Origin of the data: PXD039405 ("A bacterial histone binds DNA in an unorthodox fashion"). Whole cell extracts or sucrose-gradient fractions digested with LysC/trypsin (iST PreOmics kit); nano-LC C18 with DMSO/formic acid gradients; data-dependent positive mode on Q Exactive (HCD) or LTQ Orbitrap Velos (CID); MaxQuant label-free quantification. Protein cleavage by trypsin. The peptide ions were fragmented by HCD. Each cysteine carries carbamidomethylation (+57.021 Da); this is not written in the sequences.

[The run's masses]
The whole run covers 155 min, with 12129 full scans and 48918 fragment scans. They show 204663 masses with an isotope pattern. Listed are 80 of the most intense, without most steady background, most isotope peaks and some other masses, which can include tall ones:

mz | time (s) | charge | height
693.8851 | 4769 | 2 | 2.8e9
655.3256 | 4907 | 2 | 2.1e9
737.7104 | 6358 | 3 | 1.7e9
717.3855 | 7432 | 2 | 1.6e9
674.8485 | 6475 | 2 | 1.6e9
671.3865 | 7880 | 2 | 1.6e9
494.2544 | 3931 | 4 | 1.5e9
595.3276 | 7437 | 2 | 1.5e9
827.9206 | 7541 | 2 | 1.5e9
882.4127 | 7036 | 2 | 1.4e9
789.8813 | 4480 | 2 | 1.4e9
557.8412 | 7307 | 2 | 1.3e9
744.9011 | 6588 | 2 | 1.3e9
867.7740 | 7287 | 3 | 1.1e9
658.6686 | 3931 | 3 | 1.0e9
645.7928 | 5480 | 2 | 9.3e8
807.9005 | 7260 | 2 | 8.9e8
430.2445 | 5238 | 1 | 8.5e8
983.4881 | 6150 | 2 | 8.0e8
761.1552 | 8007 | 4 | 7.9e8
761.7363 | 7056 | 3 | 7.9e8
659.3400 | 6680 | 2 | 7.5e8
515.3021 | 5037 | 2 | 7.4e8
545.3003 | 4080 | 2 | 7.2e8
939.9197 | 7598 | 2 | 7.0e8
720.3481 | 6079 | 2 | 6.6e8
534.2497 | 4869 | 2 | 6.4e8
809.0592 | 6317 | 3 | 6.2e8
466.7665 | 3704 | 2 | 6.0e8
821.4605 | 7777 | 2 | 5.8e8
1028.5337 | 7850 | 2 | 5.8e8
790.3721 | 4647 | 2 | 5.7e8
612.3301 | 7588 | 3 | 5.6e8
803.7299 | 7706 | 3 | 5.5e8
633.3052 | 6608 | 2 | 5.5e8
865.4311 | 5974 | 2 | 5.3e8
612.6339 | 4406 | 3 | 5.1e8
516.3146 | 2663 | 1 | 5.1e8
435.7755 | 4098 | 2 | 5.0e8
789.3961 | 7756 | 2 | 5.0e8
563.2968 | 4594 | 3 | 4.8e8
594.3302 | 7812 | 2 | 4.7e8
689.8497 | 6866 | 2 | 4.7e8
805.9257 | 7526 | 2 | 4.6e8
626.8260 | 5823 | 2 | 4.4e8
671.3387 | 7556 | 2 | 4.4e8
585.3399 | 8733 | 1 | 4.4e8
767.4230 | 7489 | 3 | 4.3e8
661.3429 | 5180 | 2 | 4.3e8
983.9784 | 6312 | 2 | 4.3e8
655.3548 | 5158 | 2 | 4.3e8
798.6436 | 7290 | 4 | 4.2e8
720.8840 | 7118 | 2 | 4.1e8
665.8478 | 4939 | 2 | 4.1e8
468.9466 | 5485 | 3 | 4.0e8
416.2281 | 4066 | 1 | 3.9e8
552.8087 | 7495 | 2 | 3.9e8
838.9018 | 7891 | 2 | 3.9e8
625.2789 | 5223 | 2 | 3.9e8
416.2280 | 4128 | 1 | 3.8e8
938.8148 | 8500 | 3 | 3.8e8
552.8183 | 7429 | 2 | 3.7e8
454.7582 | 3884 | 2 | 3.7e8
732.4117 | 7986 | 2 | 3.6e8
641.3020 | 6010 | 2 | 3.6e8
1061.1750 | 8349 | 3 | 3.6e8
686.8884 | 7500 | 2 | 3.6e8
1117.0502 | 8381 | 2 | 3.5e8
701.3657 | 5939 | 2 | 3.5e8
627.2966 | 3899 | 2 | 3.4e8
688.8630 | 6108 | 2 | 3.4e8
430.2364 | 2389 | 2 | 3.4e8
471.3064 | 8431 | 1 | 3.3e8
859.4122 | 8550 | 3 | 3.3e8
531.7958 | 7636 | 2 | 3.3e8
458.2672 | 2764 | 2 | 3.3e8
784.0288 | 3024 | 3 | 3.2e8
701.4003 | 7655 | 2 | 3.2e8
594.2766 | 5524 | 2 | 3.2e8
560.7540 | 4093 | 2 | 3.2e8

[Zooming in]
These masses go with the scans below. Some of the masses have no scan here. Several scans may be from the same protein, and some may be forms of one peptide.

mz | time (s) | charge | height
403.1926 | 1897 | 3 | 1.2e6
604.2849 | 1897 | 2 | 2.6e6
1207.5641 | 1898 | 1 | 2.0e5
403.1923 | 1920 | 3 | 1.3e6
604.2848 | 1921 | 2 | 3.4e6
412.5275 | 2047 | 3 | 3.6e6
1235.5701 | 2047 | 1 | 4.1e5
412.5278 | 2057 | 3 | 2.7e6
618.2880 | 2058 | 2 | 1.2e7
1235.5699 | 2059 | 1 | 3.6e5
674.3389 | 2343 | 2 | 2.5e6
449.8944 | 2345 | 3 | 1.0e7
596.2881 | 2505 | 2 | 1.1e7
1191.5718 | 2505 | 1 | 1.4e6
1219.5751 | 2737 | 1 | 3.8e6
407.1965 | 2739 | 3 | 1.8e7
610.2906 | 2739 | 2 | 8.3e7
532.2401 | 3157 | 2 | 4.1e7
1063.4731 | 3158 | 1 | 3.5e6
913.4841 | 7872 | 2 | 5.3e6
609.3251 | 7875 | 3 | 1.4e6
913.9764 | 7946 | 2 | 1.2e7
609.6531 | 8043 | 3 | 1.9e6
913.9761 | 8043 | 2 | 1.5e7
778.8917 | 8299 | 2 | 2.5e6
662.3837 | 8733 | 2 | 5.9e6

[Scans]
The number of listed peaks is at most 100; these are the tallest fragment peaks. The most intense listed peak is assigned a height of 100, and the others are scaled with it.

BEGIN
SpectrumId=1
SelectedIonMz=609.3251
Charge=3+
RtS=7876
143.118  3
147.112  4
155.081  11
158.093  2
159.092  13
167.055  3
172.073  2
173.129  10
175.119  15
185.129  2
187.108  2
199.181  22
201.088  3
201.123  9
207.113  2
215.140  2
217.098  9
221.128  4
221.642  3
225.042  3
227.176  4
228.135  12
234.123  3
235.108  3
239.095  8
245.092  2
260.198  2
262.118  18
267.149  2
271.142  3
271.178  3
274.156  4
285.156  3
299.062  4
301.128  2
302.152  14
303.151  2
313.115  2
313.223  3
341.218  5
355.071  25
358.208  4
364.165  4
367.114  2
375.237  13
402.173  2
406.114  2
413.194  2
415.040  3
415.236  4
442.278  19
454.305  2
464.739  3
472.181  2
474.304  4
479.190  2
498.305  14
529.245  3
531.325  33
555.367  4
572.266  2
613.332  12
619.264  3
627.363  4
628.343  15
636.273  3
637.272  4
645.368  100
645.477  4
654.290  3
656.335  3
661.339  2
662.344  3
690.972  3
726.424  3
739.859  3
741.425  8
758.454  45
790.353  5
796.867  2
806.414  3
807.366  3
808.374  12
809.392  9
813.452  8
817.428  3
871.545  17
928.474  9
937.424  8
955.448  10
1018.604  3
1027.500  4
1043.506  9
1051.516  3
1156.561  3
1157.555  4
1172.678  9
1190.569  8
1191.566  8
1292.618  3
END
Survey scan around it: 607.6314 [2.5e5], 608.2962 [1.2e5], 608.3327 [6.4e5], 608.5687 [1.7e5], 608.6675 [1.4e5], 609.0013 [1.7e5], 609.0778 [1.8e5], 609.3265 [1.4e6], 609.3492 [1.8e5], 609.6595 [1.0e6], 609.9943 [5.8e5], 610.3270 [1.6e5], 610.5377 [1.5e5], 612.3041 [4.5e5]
Assignment: FNFSGTPGFLINGVSLR (confidence 0.99)
Fragment ions: 175.119 is y1, 375.237 is y3, 474.304 is y4, 531.325 is y5, 645.368 is y6, 758.454 is y7, 871.545 is y8, 1018.604 is y9, 1172.678 is y11, 262.118 is b2, 654.290 is b6, 808.374 is b8, 955.448 is b9, 158.093 is y1-NH3, 271.178 is y2-NH3, 358.208 is y3-NH3, 627.363 is y6-H2O, 628.343 is y6-NH3, 741.425 is y7-NH3, 245.092 is b2-NH3, 479.190 is b4-NH3, 636.273 is b6-H2O, 637.272 is b6-NH3, 790.353 is b8-H2O, 937.424 is b9-H2O, 234.123 is a2, 155.081 is internal PG, 172.073 is internal NG, 173.129 is internal SL-CO, 187.108 is internal VS, 199.181 is internal LI-CO, 201.123 is internal SL, 207.113 is internal FS-CO, 217.098 is internal FS-H2O, 227.176 is internal LI, 228.135 is internal IN, 235.108 is internal FS, 271.142 is internal NGV, 285.156 is internal ING, 302.152 is internal PGF, 341.218 is internal LIN, 415.236 is internal PGFL

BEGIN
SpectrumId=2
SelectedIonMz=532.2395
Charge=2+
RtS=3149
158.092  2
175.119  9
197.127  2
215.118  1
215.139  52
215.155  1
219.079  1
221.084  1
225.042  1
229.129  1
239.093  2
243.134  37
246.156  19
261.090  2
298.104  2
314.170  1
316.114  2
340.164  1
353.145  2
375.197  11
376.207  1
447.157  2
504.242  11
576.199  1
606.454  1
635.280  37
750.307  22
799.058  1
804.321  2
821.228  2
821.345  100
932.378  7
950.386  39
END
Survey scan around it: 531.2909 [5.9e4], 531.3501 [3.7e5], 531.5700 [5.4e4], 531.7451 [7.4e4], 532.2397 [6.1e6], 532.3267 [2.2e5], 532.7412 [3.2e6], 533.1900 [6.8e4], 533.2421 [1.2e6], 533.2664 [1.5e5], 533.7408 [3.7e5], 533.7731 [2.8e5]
Assignment: IEADMEEAR (confidence 0.99)
Fragment ions: 175.119 is y1, 246.156 is y2, 375.197 is y3, 504.242 is y4, 635.280 is y5, 750.307 is y6, 821.345 is y7, 950.386 is y8, 243.134 is b2, 314.170 is b3, 158.092 is y1-NH3, 229.129 is y2-NH3, 804.321 is y7-NH3, 932.378 is y8-H2O, 215.139 is a2, 261.090 is internal ME, 298.104 is internal EAD-H2O, 316.114 is internal EAD, 447.157 is internal EADM

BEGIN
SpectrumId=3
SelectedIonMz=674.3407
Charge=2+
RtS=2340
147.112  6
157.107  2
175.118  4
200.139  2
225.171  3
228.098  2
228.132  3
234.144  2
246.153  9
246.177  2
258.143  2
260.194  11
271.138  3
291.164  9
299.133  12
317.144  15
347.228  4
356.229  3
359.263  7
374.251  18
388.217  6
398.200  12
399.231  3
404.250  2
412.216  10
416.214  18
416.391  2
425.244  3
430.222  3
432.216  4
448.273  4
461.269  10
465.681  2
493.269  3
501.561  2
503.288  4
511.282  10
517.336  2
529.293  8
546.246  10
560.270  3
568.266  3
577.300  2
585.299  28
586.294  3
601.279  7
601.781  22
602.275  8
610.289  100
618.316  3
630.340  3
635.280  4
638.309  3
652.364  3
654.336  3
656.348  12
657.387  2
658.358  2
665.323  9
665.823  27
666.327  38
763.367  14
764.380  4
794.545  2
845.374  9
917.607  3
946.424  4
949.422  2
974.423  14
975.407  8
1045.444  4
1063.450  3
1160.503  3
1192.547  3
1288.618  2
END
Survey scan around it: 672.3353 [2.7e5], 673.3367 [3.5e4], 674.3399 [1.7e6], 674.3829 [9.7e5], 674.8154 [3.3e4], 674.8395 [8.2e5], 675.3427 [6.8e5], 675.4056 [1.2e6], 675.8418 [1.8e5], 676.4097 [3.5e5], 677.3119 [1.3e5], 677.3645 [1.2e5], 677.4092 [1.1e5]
Assignment: RIEADMEEARK (confidence 0.99)
Fragment ions: 147.112 is y1, 374.251 is y3, 503.288 is y4, 763.367 is y6, 949.422 is y8, 399.231 is b3, 585.299 is b5, 845.374 is b7, 974.423 is b8, 1045.444 is b9, 601.279 is b10++, 568.266 is b5-NH3, 946.424 is a8, 665.323 is prec-H2O++, 665.823 is prec-NH3++, 666.327 is prec-NH3++ isotope

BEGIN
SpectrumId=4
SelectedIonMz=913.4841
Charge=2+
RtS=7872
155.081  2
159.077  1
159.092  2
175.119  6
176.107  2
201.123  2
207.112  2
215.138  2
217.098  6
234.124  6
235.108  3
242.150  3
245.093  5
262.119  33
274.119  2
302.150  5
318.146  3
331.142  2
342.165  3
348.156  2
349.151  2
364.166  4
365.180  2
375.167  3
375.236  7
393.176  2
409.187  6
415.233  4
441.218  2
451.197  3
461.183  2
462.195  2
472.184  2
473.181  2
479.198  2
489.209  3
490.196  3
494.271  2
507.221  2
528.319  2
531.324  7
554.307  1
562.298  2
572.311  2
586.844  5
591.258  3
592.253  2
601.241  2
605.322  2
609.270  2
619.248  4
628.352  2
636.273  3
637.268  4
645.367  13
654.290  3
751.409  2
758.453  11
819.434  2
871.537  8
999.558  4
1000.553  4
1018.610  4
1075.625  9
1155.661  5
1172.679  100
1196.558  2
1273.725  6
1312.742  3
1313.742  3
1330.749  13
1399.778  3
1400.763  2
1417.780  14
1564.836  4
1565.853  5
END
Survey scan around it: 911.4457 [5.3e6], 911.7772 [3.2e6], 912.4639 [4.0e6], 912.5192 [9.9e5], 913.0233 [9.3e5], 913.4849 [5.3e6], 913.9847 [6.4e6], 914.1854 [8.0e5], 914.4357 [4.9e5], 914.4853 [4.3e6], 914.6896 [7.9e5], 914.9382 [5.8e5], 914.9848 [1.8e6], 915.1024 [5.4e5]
The same neutral mass as scan 1, in a different charge state and at about the same time. Shared peaks include scan 1's y1, y3, y5, y6, y7, y8, y9 and y11.
Assignment: FNFSGTPGFLINGVSLR (confidence 0.99)
Fragment ions: 175.119 is y1, 375.236 is y3, 531.324 is y5, 645.367 is y6, 758.453 is y7, 871.537 is y8, 1018.610 is y9, 1075.625 is y10, 1172.679 is y11, 586.844 is y11++, 1273.725 is y12, 1330.749 is y13, 1417.780 is y14, 1564.836 is y15, 262.119 is b2, 409.187 is b3, 654.290 is b6, 1155.661 is y11-NH3, 1312.742 is y13-H2O, 1399.778 is y14-H2O, 1400.763 is y14-NH3, 245.093 is b2-NH3, 479.198 is b4-NH3, 636.273 is b6-H2O, 637.268 is b6-NH3, 234.124 is a2, 155.081 is internal PG, 159.077 is internal GT, 201.123 is internal SL, 207.112 is internal FS-CO, 217.098 is internal FS-H2O, 235.108 is internal FS, 302.150 is internal PGF, 331.142 is internal NFS-H2O, 349.151 is internal NFS, 393.176 is internal FSGT, 415.233 is internal PGFL, 528.319 is internal PGFLI, 1313.742 is y13-H2O isotope

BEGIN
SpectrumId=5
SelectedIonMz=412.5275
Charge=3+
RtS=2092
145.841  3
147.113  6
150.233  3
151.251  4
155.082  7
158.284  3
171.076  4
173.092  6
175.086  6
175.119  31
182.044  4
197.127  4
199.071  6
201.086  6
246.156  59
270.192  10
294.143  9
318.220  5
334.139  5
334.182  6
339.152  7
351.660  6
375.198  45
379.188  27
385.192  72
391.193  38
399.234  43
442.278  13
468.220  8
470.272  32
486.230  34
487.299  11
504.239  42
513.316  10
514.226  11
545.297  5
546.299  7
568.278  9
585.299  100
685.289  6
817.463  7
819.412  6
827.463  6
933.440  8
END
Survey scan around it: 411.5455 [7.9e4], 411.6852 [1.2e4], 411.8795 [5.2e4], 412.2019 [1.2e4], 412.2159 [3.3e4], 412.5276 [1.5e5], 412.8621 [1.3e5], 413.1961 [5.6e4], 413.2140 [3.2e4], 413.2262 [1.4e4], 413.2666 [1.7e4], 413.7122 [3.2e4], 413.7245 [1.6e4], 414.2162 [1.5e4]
Relative to scan 2, this peptide measures about 172.10 Da heavier. The peaks in common include scan 2's y1, y2, y3 and y4.
Assignment: RIEADM(+15.99)EEAR (confidence 0.99)
Fragment ions: 175.119 is y1, 246.156 is y2, 375.198 is y3, 504.239 is y4, 270.192 is b2, 399.234 is b3, 470.272 is b4, 585.299 is b5, 486.230 is y4-H2O, 442.278 is a4, 391.193 is prec-CH4SO+++, 173.092 is internal EA-CO, 201.086 is internal EA

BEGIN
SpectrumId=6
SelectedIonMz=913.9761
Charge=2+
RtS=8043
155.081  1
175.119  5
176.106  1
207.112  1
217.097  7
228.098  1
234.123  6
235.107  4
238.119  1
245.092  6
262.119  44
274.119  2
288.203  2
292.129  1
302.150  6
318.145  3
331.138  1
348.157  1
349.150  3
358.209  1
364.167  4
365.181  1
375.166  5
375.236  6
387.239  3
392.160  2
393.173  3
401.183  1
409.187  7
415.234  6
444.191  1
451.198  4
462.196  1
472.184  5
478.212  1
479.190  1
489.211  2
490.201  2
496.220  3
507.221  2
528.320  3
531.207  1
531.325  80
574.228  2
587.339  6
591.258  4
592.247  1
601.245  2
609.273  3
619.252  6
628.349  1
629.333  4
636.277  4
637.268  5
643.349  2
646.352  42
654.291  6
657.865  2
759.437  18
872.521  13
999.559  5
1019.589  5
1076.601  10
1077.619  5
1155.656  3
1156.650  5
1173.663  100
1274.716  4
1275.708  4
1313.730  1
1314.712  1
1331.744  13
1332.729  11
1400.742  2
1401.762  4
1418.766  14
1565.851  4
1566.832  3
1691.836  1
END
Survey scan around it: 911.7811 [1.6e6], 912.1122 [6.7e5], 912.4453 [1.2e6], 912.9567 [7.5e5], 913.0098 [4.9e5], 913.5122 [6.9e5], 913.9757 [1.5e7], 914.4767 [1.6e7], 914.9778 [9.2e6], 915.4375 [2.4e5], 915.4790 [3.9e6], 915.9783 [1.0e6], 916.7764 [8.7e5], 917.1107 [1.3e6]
Relative to scan 4, the neutral mass is about 0.98 Da heavier. Recurring here: scan 4's b2, b3, b6, y1, y3 and y5. Moved by the same mass: that scan's y6 to 646.352, y7 to 759.437, y8 to 872.521, y9 to 1019.589, y10 to 1076.601.
Assignment: FNFSGTPGFLIN(+0.98)GVSLR (confidence 0.99)
Fragment ions: 175.119 is y1, 288.203 is y2, 375.236 is y3, 531.325 is y5, 646.352 is y6, 759.437 is y7, 872.521 is y8, 1019.589 is y9, 1076.601 is y10, 1173.663 is y11, 587.339 is y11++, 1274.716 is y12, 1331.744 is y13, 1418.766 is y14, 262.119 is b2, 409.187 is b3, 496.220 is b4, 654.291 is b6, 358.209 is y3-NH3, 1155.656 is y11-H2O, 1313.730 is y13-H2O, 1314.712 is y13-NH3, 1400.742 is y14-H2O, 245.092 is b2-NH3, 392.160 is b3-NH3, 478.212 is b4-H2O, 479.190 is b4-NH3, 636.277 is b6-H2O, 637.268 is b6-NH3, 234.123 is a2, 155.081 is internal PG, 207.112 is internal FS-CO, 217.097 is internal FS-H2O, 235.107 is internal FS, 274.119 is internal FSG-H2O, 292.129 is internal FSG, 302.150 is internal PGF, 331.138 is internal NFS-H2O, 349.150 is internal NFS, 415.234 is internal PGFL, 528.320 is internal PGFLI, 643.349 is internal PGFLIN(+0.98), 1156.650 is y11-H2O isotope

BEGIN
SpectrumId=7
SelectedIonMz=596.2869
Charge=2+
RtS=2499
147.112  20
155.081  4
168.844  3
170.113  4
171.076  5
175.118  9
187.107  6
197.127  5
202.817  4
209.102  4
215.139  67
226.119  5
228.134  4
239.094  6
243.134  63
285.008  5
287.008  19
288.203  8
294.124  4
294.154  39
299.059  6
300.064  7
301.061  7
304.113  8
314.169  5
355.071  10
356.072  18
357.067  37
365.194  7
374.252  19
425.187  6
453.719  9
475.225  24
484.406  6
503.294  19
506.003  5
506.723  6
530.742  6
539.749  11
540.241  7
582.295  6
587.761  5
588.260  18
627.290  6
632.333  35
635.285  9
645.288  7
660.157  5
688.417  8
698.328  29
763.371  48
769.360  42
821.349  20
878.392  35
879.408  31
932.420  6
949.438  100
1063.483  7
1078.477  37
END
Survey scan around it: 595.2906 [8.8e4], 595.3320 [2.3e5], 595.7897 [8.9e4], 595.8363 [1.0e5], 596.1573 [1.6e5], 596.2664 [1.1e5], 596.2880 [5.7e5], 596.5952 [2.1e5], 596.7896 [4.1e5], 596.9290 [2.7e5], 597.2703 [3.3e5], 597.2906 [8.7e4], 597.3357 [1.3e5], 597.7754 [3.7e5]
Relative to scan 2, this peptide measures about 128.09 Da heavier. The peaks in common include that scan's b2 and b3. Moved by the same mass: that scan's y2 to 374.252 (y3 here), y3 to 503.294 (y4 here), y4 to 632.333 (y5 here), y5 to 763.371 (y6 here), y6 to 878.392 (y7 here).
Assignment: IEADMEEARK (confidence 0.99)
Fragment ions: 147.112 is y1, 374.252 is y3, 503.294 is y4, 632.333 is y5, 763.371 is y6, 878.392 is y7, 949.438 is y8, 475.225 is y8++, 1078.477 is y9, 539.749 is y9++, 243.134 is b2, 314.169 is b3, 932.420 is y8-NH3, 530.742 is y9-H2O++, 215.139 is a2

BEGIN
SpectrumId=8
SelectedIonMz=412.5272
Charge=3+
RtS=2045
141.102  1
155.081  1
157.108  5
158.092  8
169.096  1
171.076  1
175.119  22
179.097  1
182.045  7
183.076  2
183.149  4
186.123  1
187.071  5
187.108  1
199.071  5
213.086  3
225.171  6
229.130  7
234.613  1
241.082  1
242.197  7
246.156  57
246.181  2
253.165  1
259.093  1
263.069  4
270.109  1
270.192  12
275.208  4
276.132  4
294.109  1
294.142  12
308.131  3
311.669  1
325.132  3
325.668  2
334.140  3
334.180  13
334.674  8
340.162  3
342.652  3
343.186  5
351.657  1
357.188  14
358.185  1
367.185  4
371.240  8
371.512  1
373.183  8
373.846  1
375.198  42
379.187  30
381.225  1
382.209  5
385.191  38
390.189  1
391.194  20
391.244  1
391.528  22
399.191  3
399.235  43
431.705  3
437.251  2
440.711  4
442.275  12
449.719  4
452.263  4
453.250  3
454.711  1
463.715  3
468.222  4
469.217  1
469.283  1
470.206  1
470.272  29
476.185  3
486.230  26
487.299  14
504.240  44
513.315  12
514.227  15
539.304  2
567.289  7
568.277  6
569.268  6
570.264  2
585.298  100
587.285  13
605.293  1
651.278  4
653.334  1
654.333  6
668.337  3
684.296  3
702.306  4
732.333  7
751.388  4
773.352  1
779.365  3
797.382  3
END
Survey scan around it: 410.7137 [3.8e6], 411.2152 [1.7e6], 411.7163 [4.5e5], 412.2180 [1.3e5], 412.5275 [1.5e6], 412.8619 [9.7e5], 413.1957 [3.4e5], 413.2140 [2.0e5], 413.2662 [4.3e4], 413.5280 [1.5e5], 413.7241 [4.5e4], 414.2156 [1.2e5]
The same precursor as scan 5. The peaks in common include scan 5's b2, b3, b4, b5, y1, y2, y3 and y4.
Assignment: RIEADM(+15.99)EEAR (confidence 0.99)
Fragment ions: 175.119 is y1, 246.156 is y2, 375.198 is y3, 504.240 is y4, 651.278 is y5, 270.192 is b2, 399.235 is b3, 470.272 is b4, 585.298 is b5, 732.333 is b6, 157.108 is y1-H2O, 158.092 is y1-NH3, 229.130 is y2-NH3, 357.188 is y3-H2O, 179.097 is y3-H2O++, 486.230 is y4-H2O, 702.306 is y6-CH4SO, 253.165 is b2-NH3, 381.225 is b3-H2O, 382.209 is b3-NH3, 452.263 is b4-H2O, 567.289 is b5-H2O, 568.277 is b5-NH3, 668.337 is b6-CH4SO, 797.382 is b7-CH4SO, 242.197 is a2, 371.240 is a3, 442.275 is a4, 391.194 is prec-CH4SO+++, 187.071 is internal AD, 241.082 is internal EE-H2O, 259.093 is internal EE, 263.069 is internal DM(+15.99), 391.528 is prec-CH4SO+++ isotope

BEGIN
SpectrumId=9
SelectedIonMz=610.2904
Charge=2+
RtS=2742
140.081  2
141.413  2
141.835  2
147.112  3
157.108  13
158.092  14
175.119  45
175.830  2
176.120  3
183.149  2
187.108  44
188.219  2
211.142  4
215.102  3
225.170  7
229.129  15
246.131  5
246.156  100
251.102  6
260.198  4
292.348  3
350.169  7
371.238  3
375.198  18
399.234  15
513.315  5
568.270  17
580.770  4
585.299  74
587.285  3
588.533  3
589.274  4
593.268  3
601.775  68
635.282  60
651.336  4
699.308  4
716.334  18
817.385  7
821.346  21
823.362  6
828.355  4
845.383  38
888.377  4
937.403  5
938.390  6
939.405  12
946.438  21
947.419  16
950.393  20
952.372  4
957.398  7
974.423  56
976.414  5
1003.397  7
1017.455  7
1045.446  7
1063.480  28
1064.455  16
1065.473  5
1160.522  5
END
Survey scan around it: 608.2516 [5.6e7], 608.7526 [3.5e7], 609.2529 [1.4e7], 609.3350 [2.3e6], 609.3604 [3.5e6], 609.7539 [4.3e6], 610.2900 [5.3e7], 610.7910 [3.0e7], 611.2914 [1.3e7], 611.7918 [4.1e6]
Against scan 8, this peptide measures about 15.99 Da lighter. Recurring here: scan 8's b3, b5, y1, y2 and y3. Shifted by that mass: scan 8's b6 to 716.334, y5 to 635.282.
Assignment: RIEADMEEAR (confidence 0.99)
Fragment ions: 175.119 is y1, 246.156 is y2, 375.198 is y3, 635.282 is y5, 821.346 is y7, 950.393 is y8, 1063.480 is y9, 399.234 is b3, 585.299 is b5, 716.334 is b6, 845.383 is b7, 974.423 is b8, 157.108 is y1-H2O, 158.092 is y1-NH3, 229.129 is y2-NH3, 568.270 is b5-NH3, 699.308 is b6-NH3, 828.355 is b7-NH3, 957.398 is b8-NH3, 371.238 is a3, 817.385 is a7, 601.775 is prec-NH3++

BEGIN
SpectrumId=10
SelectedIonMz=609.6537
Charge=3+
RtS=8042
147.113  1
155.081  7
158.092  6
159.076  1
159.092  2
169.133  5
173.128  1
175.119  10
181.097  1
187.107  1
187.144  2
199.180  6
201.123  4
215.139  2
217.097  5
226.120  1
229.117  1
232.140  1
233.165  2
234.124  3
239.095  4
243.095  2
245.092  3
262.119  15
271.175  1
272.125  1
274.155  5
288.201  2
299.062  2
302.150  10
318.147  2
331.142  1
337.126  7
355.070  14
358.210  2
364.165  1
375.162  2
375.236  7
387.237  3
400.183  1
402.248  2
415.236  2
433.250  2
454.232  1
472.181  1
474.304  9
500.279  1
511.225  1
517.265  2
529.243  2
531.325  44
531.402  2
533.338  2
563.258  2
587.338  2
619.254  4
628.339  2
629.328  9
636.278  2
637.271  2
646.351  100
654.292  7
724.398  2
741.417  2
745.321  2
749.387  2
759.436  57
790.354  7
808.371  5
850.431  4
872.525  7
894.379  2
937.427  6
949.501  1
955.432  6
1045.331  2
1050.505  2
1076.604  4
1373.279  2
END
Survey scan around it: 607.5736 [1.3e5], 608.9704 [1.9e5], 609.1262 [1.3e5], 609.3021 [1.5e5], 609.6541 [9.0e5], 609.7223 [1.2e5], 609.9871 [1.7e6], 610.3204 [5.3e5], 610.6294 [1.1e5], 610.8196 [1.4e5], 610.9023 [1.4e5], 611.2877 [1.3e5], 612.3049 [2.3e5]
The same neutral mass as scan 6, at another charge and at about the same time. Recurring here: scan 6's y2, y3, y5, y6, y7, y8, y10 and y11++.
Assignment: FNFSGTPGFLIN(+0.98)GVSLR (confidence 0.99)
Fragment ions: 175.119 is y1, 288.201 is y2, 375.236 is y3, 474.304 is y4, 531.325 is y5, 646.351 is y6, 759.436 is y7, 872.525 is y8, 1076.604 is y10, 587.338 is y11++, 262.119 is b2, 654.292 is b6, 808.371 is b8, 955.432 is b9, 158.092 is y1-NH3, 271.175 is y2-NH3, 358.210 is y3-NH3, 628.339 is y6-H2O, 629.328 is y6-NH3, 741.417 is y7-H2O, 245.092 is b2-NH3, 636.278 is b6-H2O, 637.271 is b6-NH3, 790.354 is b8-H2O, 937.427 is b9-H2O, 1050.505 is b10-H2O, 234.124 is a2, 155.081 is internal PG, 159.076 is internal GT, 173.128 is internal SL-CO, 187.107 is internal VS, 201.123 is internal SL, 229.117 is internal IN(+0.98), 272.125 is internal N(+0.98)GV, 302.150 is internal PGF, 415.236 is internal PGFL

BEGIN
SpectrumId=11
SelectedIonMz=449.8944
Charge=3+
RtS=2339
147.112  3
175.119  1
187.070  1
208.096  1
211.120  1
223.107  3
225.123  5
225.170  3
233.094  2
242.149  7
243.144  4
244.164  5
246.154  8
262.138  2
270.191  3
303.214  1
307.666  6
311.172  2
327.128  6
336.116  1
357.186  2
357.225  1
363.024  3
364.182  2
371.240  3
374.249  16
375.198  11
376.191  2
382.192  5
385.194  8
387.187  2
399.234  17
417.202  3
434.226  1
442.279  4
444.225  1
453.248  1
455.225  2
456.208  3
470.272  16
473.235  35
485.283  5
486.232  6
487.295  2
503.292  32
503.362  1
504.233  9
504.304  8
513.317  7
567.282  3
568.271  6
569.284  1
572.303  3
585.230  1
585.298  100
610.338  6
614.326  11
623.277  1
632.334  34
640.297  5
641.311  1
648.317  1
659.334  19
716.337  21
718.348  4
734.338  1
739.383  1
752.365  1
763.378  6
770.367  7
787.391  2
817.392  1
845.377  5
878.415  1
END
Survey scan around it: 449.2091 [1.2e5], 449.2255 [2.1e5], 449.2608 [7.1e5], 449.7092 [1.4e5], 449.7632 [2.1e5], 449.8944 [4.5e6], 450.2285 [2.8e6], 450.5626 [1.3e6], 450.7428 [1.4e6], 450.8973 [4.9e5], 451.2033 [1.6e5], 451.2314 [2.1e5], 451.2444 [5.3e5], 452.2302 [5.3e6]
Same neutral mass as scan 3, at another charge and at about the same time. Recurring here: that scan's b3, b5, b7, y1, y3, y4 and y6.
Assignment: RIEADMEEARK (confidence 0.99)
Fragment ions: 147.112 is y1, 303.214 is y2, 374.249 is y3, 503.292 is y4, 632.334 is y5, 763.378 is y6, 382.192 is y6++, 270.191 is b2, 399.234 is b3, 470.272 is b4, 585.298 is b5, 716.337 is b6, 845.377 is b7, 357.225 is y3-NH3, 485.283 is y4-H2O, 243.144 is y4-H2O++, 614.326 is y5-H2O, 307.666 is y5-H2O++, 453.248 is b4-NH3, 567.282 is b5-H2O, 568.271 is b5-NH3, 371.240 is a3, 442.279 is a4, 187.070 is internal AD, 357.186 is internal EAR, 486.232 is internal EEAR

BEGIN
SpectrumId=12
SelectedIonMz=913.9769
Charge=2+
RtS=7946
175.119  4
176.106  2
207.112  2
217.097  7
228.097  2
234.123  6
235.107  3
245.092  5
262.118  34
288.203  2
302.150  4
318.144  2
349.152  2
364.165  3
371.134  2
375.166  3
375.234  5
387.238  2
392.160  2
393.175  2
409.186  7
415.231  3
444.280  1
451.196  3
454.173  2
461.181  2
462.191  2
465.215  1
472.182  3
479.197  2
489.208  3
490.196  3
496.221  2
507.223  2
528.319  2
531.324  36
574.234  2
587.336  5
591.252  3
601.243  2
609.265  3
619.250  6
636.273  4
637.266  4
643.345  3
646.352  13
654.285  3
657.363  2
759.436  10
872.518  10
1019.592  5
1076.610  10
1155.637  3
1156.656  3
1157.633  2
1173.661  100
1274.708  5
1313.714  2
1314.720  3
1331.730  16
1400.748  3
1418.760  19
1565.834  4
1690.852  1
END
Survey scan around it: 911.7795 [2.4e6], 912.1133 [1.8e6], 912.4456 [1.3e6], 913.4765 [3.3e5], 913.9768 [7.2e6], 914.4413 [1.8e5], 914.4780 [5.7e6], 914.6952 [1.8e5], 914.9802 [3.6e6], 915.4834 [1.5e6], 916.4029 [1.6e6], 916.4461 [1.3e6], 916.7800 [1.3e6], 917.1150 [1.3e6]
Same neutral mass as scan 10, at another charge, but 2 min earlier. Recurring here: that scan's y2, y3, y5, y6, y7, y8, y10 and y11++.
Assignment: FNFSGTPGFLIN(+0.98)GVSLR (confidence 0.99)
Fragment ions: 175.119 is y1, 288.203 is y2, 375.234 is y3, 531.324 is y5, 646.352 is y6, 759.436 is y7, 872.518 is y8, 1019.592 is y9, 1076.610 is y10, 1173.661 is y11, 587.336 is y11++, 1274.708 is y12, 1331.730 is y13, 1418.760 is y14, 1565.834 is y15, 262.118 is b2, 409.186 is b3, 496.221 is b4, 654.285 is b6, 1313.714 is y13-H2O, 657.363 is y13-H2O++, 1400.748 is y14-H2O, 245.092 is b2-NH3, 392.160 is b3-NH3, 479.197 is b4-NH3, 636.273 is b6-H2O, 637.266 is b6-NH3, 234.123 is a2, 207.112 is internal FS-CO, 217.097 is internal FS-H2O, 235.107 is internal FS, 302.150 is internal PGF, 349.152 is internal NFS, 393.175 is internal FSGT, 415.231 is internal PGFL, 528.319 is internal PGFLI, 643.345 is internal PGFLIN(+0.98), 1314.720 is y13-H2O isotope

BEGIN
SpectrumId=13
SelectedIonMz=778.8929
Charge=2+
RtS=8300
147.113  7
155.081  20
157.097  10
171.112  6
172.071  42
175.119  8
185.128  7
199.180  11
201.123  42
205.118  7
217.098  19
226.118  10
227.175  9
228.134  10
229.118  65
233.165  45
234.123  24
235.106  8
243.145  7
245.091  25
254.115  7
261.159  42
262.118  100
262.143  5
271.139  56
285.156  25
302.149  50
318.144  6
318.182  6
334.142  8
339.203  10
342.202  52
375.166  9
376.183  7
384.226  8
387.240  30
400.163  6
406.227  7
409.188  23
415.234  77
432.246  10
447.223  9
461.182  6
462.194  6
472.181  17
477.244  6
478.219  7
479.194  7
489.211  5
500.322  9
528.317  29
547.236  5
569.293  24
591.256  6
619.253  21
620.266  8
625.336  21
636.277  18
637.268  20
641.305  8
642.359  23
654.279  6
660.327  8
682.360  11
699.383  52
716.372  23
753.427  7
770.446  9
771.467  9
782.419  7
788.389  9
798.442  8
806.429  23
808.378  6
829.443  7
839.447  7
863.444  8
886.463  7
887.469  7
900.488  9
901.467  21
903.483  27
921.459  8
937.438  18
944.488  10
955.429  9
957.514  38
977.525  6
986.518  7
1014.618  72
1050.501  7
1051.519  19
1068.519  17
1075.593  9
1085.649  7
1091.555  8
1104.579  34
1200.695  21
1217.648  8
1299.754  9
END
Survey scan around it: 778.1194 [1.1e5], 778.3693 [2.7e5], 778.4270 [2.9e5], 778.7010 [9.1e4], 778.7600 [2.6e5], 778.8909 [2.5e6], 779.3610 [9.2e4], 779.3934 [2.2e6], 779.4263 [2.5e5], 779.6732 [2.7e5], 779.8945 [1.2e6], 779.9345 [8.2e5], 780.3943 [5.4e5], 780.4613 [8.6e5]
Compared with scan 1, the neutral mass is about 269.18 Da lighter. The peaks in common include that scan's b2, b6, b8 and b9. Moved by the same mass: scan 1's y4 to 205.118 (y2 here), y5 to 262.143 (y3 here), y6 to 376.183 (y4 here), y11 to 903.483 (y9 here).
Assignment: FNFSGTPGFLINGVS (confidence 0.99)
Fragment ions: 205.118 is y2, 262.143 is y3, 376.183 is y4, 806.429 is y8, 903.483 is y9, 262.118 is b2, 409.188 is b3, 654.279 is b6, 808.378 is b8, 955.429 is b9, 1068.519 is b10, 886.463 is y9-NH3, 986.518 is y10-H2O, 245.091 is b2-NH3, 479.194 is b4-NH3, 636.277 is b6-H2O, 637.268 is b6-NH3, 937.438 is b9-H2O, 1050.501 is b10-H2O, 234.123 is a2, 271.139 is internal NGV, 285.156 is internal ING, 302.149 is internal PGF, 318.182 is internal GFL, 384.226 is internal INGV, 415.234 is internal PGFL, 528.317 is internal PGFLI, 642.359 is internal PGFLIN, 887.469 is y9-NH3 isotope

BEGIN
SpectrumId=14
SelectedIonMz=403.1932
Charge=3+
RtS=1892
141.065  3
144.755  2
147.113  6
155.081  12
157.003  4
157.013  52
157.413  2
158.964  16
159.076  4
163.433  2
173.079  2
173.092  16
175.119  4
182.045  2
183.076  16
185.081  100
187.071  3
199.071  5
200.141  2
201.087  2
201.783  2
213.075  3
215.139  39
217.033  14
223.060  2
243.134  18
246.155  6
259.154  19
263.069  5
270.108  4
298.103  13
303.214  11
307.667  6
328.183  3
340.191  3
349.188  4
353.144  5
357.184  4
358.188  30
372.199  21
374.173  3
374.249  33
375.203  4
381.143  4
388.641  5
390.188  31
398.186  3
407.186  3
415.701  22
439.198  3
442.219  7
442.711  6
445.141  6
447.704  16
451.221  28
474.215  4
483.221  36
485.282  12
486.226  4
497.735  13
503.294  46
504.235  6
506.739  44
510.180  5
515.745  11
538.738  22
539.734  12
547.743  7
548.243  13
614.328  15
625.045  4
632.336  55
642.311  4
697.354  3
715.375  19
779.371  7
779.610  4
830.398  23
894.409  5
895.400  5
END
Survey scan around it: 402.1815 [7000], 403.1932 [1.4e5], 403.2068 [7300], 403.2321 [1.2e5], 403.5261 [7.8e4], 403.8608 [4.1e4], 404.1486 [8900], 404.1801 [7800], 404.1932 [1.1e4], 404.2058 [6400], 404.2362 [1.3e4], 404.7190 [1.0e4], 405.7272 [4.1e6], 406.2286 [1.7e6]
Compared with scan 7, this peptide measures about 16.00 Da heavier. Shared peaks include that scan's b2, y1, y3, y4 and y5. Shifted by that mass, divided by the ion's charge: scan 7's y6 to 779.371, y8++ to 483.221, y9++ to 547.743.
Assignment: IEADM(+15.99)EEARK (confidence 0.99)
Fragment ions: 147.113 is y1, 303.214 is y2, 374.249 is y3, 503.294 is y4, 632.336 is y5, 779.371 is y6, 390.188 is y6++, 447.704 is y7++, 483.221 is y8++, 547.743 is y9++, 243.134 is b2, 485.282 is y4-H2O, 614.328 is y5-H2O, 307.667 is y5-H2O++, 715.375 is y6-CH4SO, 358.188 is y6-CH4SO++, 830.398 is y7-CH4SO, 415.701 is y7-CH4SO++, 451.221 is y8-CH4SO++, 474.215 is y8-H2O++, 515.745 is y9-CH4SO++, 538.738 is y9-H2O++, 215.139 is a2

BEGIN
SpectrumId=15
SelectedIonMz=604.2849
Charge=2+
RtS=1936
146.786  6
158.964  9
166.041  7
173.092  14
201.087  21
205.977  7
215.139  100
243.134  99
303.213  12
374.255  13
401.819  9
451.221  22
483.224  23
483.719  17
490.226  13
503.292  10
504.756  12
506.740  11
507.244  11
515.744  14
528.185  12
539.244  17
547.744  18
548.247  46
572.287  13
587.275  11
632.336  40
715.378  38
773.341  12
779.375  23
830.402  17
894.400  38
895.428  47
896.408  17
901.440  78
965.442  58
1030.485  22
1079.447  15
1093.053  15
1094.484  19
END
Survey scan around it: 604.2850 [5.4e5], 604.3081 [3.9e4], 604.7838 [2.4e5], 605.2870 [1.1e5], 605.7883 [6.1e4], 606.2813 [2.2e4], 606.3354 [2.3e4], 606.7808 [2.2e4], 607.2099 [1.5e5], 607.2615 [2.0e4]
Same neutral mass as scan 14, at another charge. The peaks in common include scan 14's b2, y2, y3, y4, y5, y6, y8++ and y9++.
Assignment: IEADM(+15.99)EEARK (confidence 0.99)
Fragment ions: 303.213 is y2, 374.255 is y3, 503.292 is y4, 632.336 is y5, 779.375 is y6, 894.400 is y7, 965.442 is y8, 483.224 is y8++, 1094.484 is y9, 547.744 is y9++, 243.134 is b2, 715.378 is y6-CH4SO, 830.402 is y7-CH4SO, 901.440 is y8-CH4SO, 451.221 is y8-CH4SO++, 1030.485 is y9-CH4SO, 515.744 is y9-CH4SO++, 215.139 is a2, 572.287 is prec-CH4SO++, 173.092 is internal EA-CO, 201.087 is internal EA

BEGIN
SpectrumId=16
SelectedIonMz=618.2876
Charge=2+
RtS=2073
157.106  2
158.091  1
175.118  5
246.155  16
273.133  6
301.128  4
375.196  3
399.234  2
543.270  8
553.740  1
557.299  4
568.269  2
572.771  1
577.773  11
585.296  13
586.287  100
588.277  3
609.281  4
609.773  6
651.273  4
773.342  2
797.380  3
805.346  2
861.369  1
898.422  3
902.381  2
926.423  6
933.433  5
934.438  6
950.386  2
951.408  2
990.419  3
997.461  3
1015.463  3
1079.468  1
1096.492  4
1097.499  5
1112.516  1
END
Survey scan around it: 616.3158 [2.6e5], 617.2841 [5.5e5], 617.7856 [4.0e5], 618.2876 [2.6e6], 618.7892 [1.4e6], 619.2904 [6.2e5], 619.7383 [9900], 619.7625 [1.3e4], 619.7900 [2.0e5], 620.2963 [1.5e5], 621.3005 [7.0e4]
Same neutral mass as scan 5, in a different charge state and at about the same time. Shared peaks include scan 5's b3, b5, y1, y2 and y3.
Assignment: RIEADM(+15.99)EEAR (confidence 0.99)
Fragment ions: 175.118 is y1, 246.155 is y2, 375.196 is y3, 651.273 is y5, 1079.468 is y9, 399.234 is b3, 585.296 is b5, 861.369 is b7, 990.419 is b8, 157.106 is y1-H2O, 158.091 is y1-NH3, 773.342 is y7-CH4SO, 902.381 is y8-CH4SO, 1015.463 is y9-CH4SO, 568.269 is b5-NH3, 797.380 is b7-CH4SO, 926.423 is b8-CH4SO, 997.461 is b9-CH4SO, 557.299 is a5, 586.287 is prec-CH4SO++, 609.281 is prec-H2O++, 609.773 is prec-NH3++

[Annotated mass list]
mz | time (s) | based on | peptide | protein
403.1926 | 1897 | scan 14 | IEADM(+15.99)EEARK | Disulfide interchange protein (Q6MPQ8)
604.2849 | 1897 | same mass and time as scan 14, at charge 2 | IEADM(+15.99)EEARK | Disulfide interchange protein (Q6MPQ8)
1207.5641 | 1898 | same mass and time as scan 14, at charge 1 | IEADM(+15.99)EEARK | Disulfide interchange protein (Q6MPQ8)
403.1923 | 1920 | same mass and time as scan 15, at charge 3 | IEADM(+15.99)EEARK | Disulfide interchange protein (Q6MPQ8)
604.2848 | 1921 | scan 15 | IEADM(+15.99)EEARK | Disulfide interchange protein (Q6MPQ8)
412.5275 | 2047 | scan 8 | RIEADM(+15.99)EEAR | Disulfide interchange protein (Q6MPQ8)
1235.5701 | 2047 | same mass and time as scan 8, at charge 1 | RIEADM(+15.99)EEAR | Disulfide interchange protein (Q6MPQ8)
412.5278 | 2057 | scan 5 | RIEADM(+15.99)EEAR | Disulfide interchange protein (Q6MPQ8)
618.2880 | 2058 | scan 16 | RIEADM(+15.99)EEAR | Disulfide interchange protein (Q6MPQ8)
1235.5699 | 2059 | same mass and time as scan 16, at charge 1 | RIEADM(+15.99)EEAR | Disulfide interchange protein (Q6MPQ8)
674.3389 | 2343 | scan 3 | RIEADMEEARK | Disulfide interchange protein (Q6MPQ8)
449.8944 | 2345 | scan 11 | RIEADMEEARK | Disulfide interchange protein (Q6MPQ8)
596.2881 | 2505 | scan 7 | IEADMEEARK | Disulfide interchange protein (Q6MPQ8)
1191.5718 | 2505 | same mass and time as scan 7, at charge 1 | IEADMEEARK | Disulfide interchange protein (Q6MPQ8)
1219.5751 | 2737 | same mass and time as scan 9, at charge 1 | RIEADMEEAR | Disulfide interchange protein (Q6MPQ8)
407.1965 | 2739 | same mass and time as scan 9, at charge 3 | RIEADMEEAR | Disulfide interchange protein (Q6MPQ8)
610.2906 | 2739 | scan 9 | RIEADMEEAR | Disulfide interchange protein (Q6MPQ8)
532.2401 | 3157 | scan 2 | IEADMEEAR | Disulfide interchange protein (Q6MPQ8)
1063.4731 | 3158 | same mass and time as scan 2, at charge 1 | IEADMEEAR | Disulfide interchange protein (Q6MPQ8)
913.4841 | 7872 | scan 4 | FNFSGTPGFLINGVSLR | Disulfide interchange protein (Q6MPQ8)
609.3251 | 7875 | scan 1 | FNFSGTPGFLINGVSLR | Disulfide interchange protein (Q6MPQ8)
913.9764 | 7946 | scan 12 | FNFSGTPGFLIN(+0.98)GVSLR | Disulfide interchange protein (Q6MPQ8)
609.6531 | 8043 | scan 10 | FNFSGTPGFLIN(+0.98)GVSLR | Disulfide interchange protein (Q6MPQ8)
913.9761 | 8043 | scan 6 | FNFSGTPGFLIN(+0.98)GVSLR | Disulfide interchange protein (Q6MPQ8)
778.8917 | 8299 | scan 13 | FNFSGTPGFLINGVS | Disulfide interchange protein (Q6MPQ8)
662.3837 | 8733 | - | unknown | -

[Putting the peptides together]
- Scans 1, 2, 3, 4, 5, 6, 7, 8, 9, 10, 11, 12, 13, 14, 15 and 16: 6 peptides of Disulfide interchange protein (Bd0789, Q6MPQ8). These scans cover residues 213-240 of its 260 residues.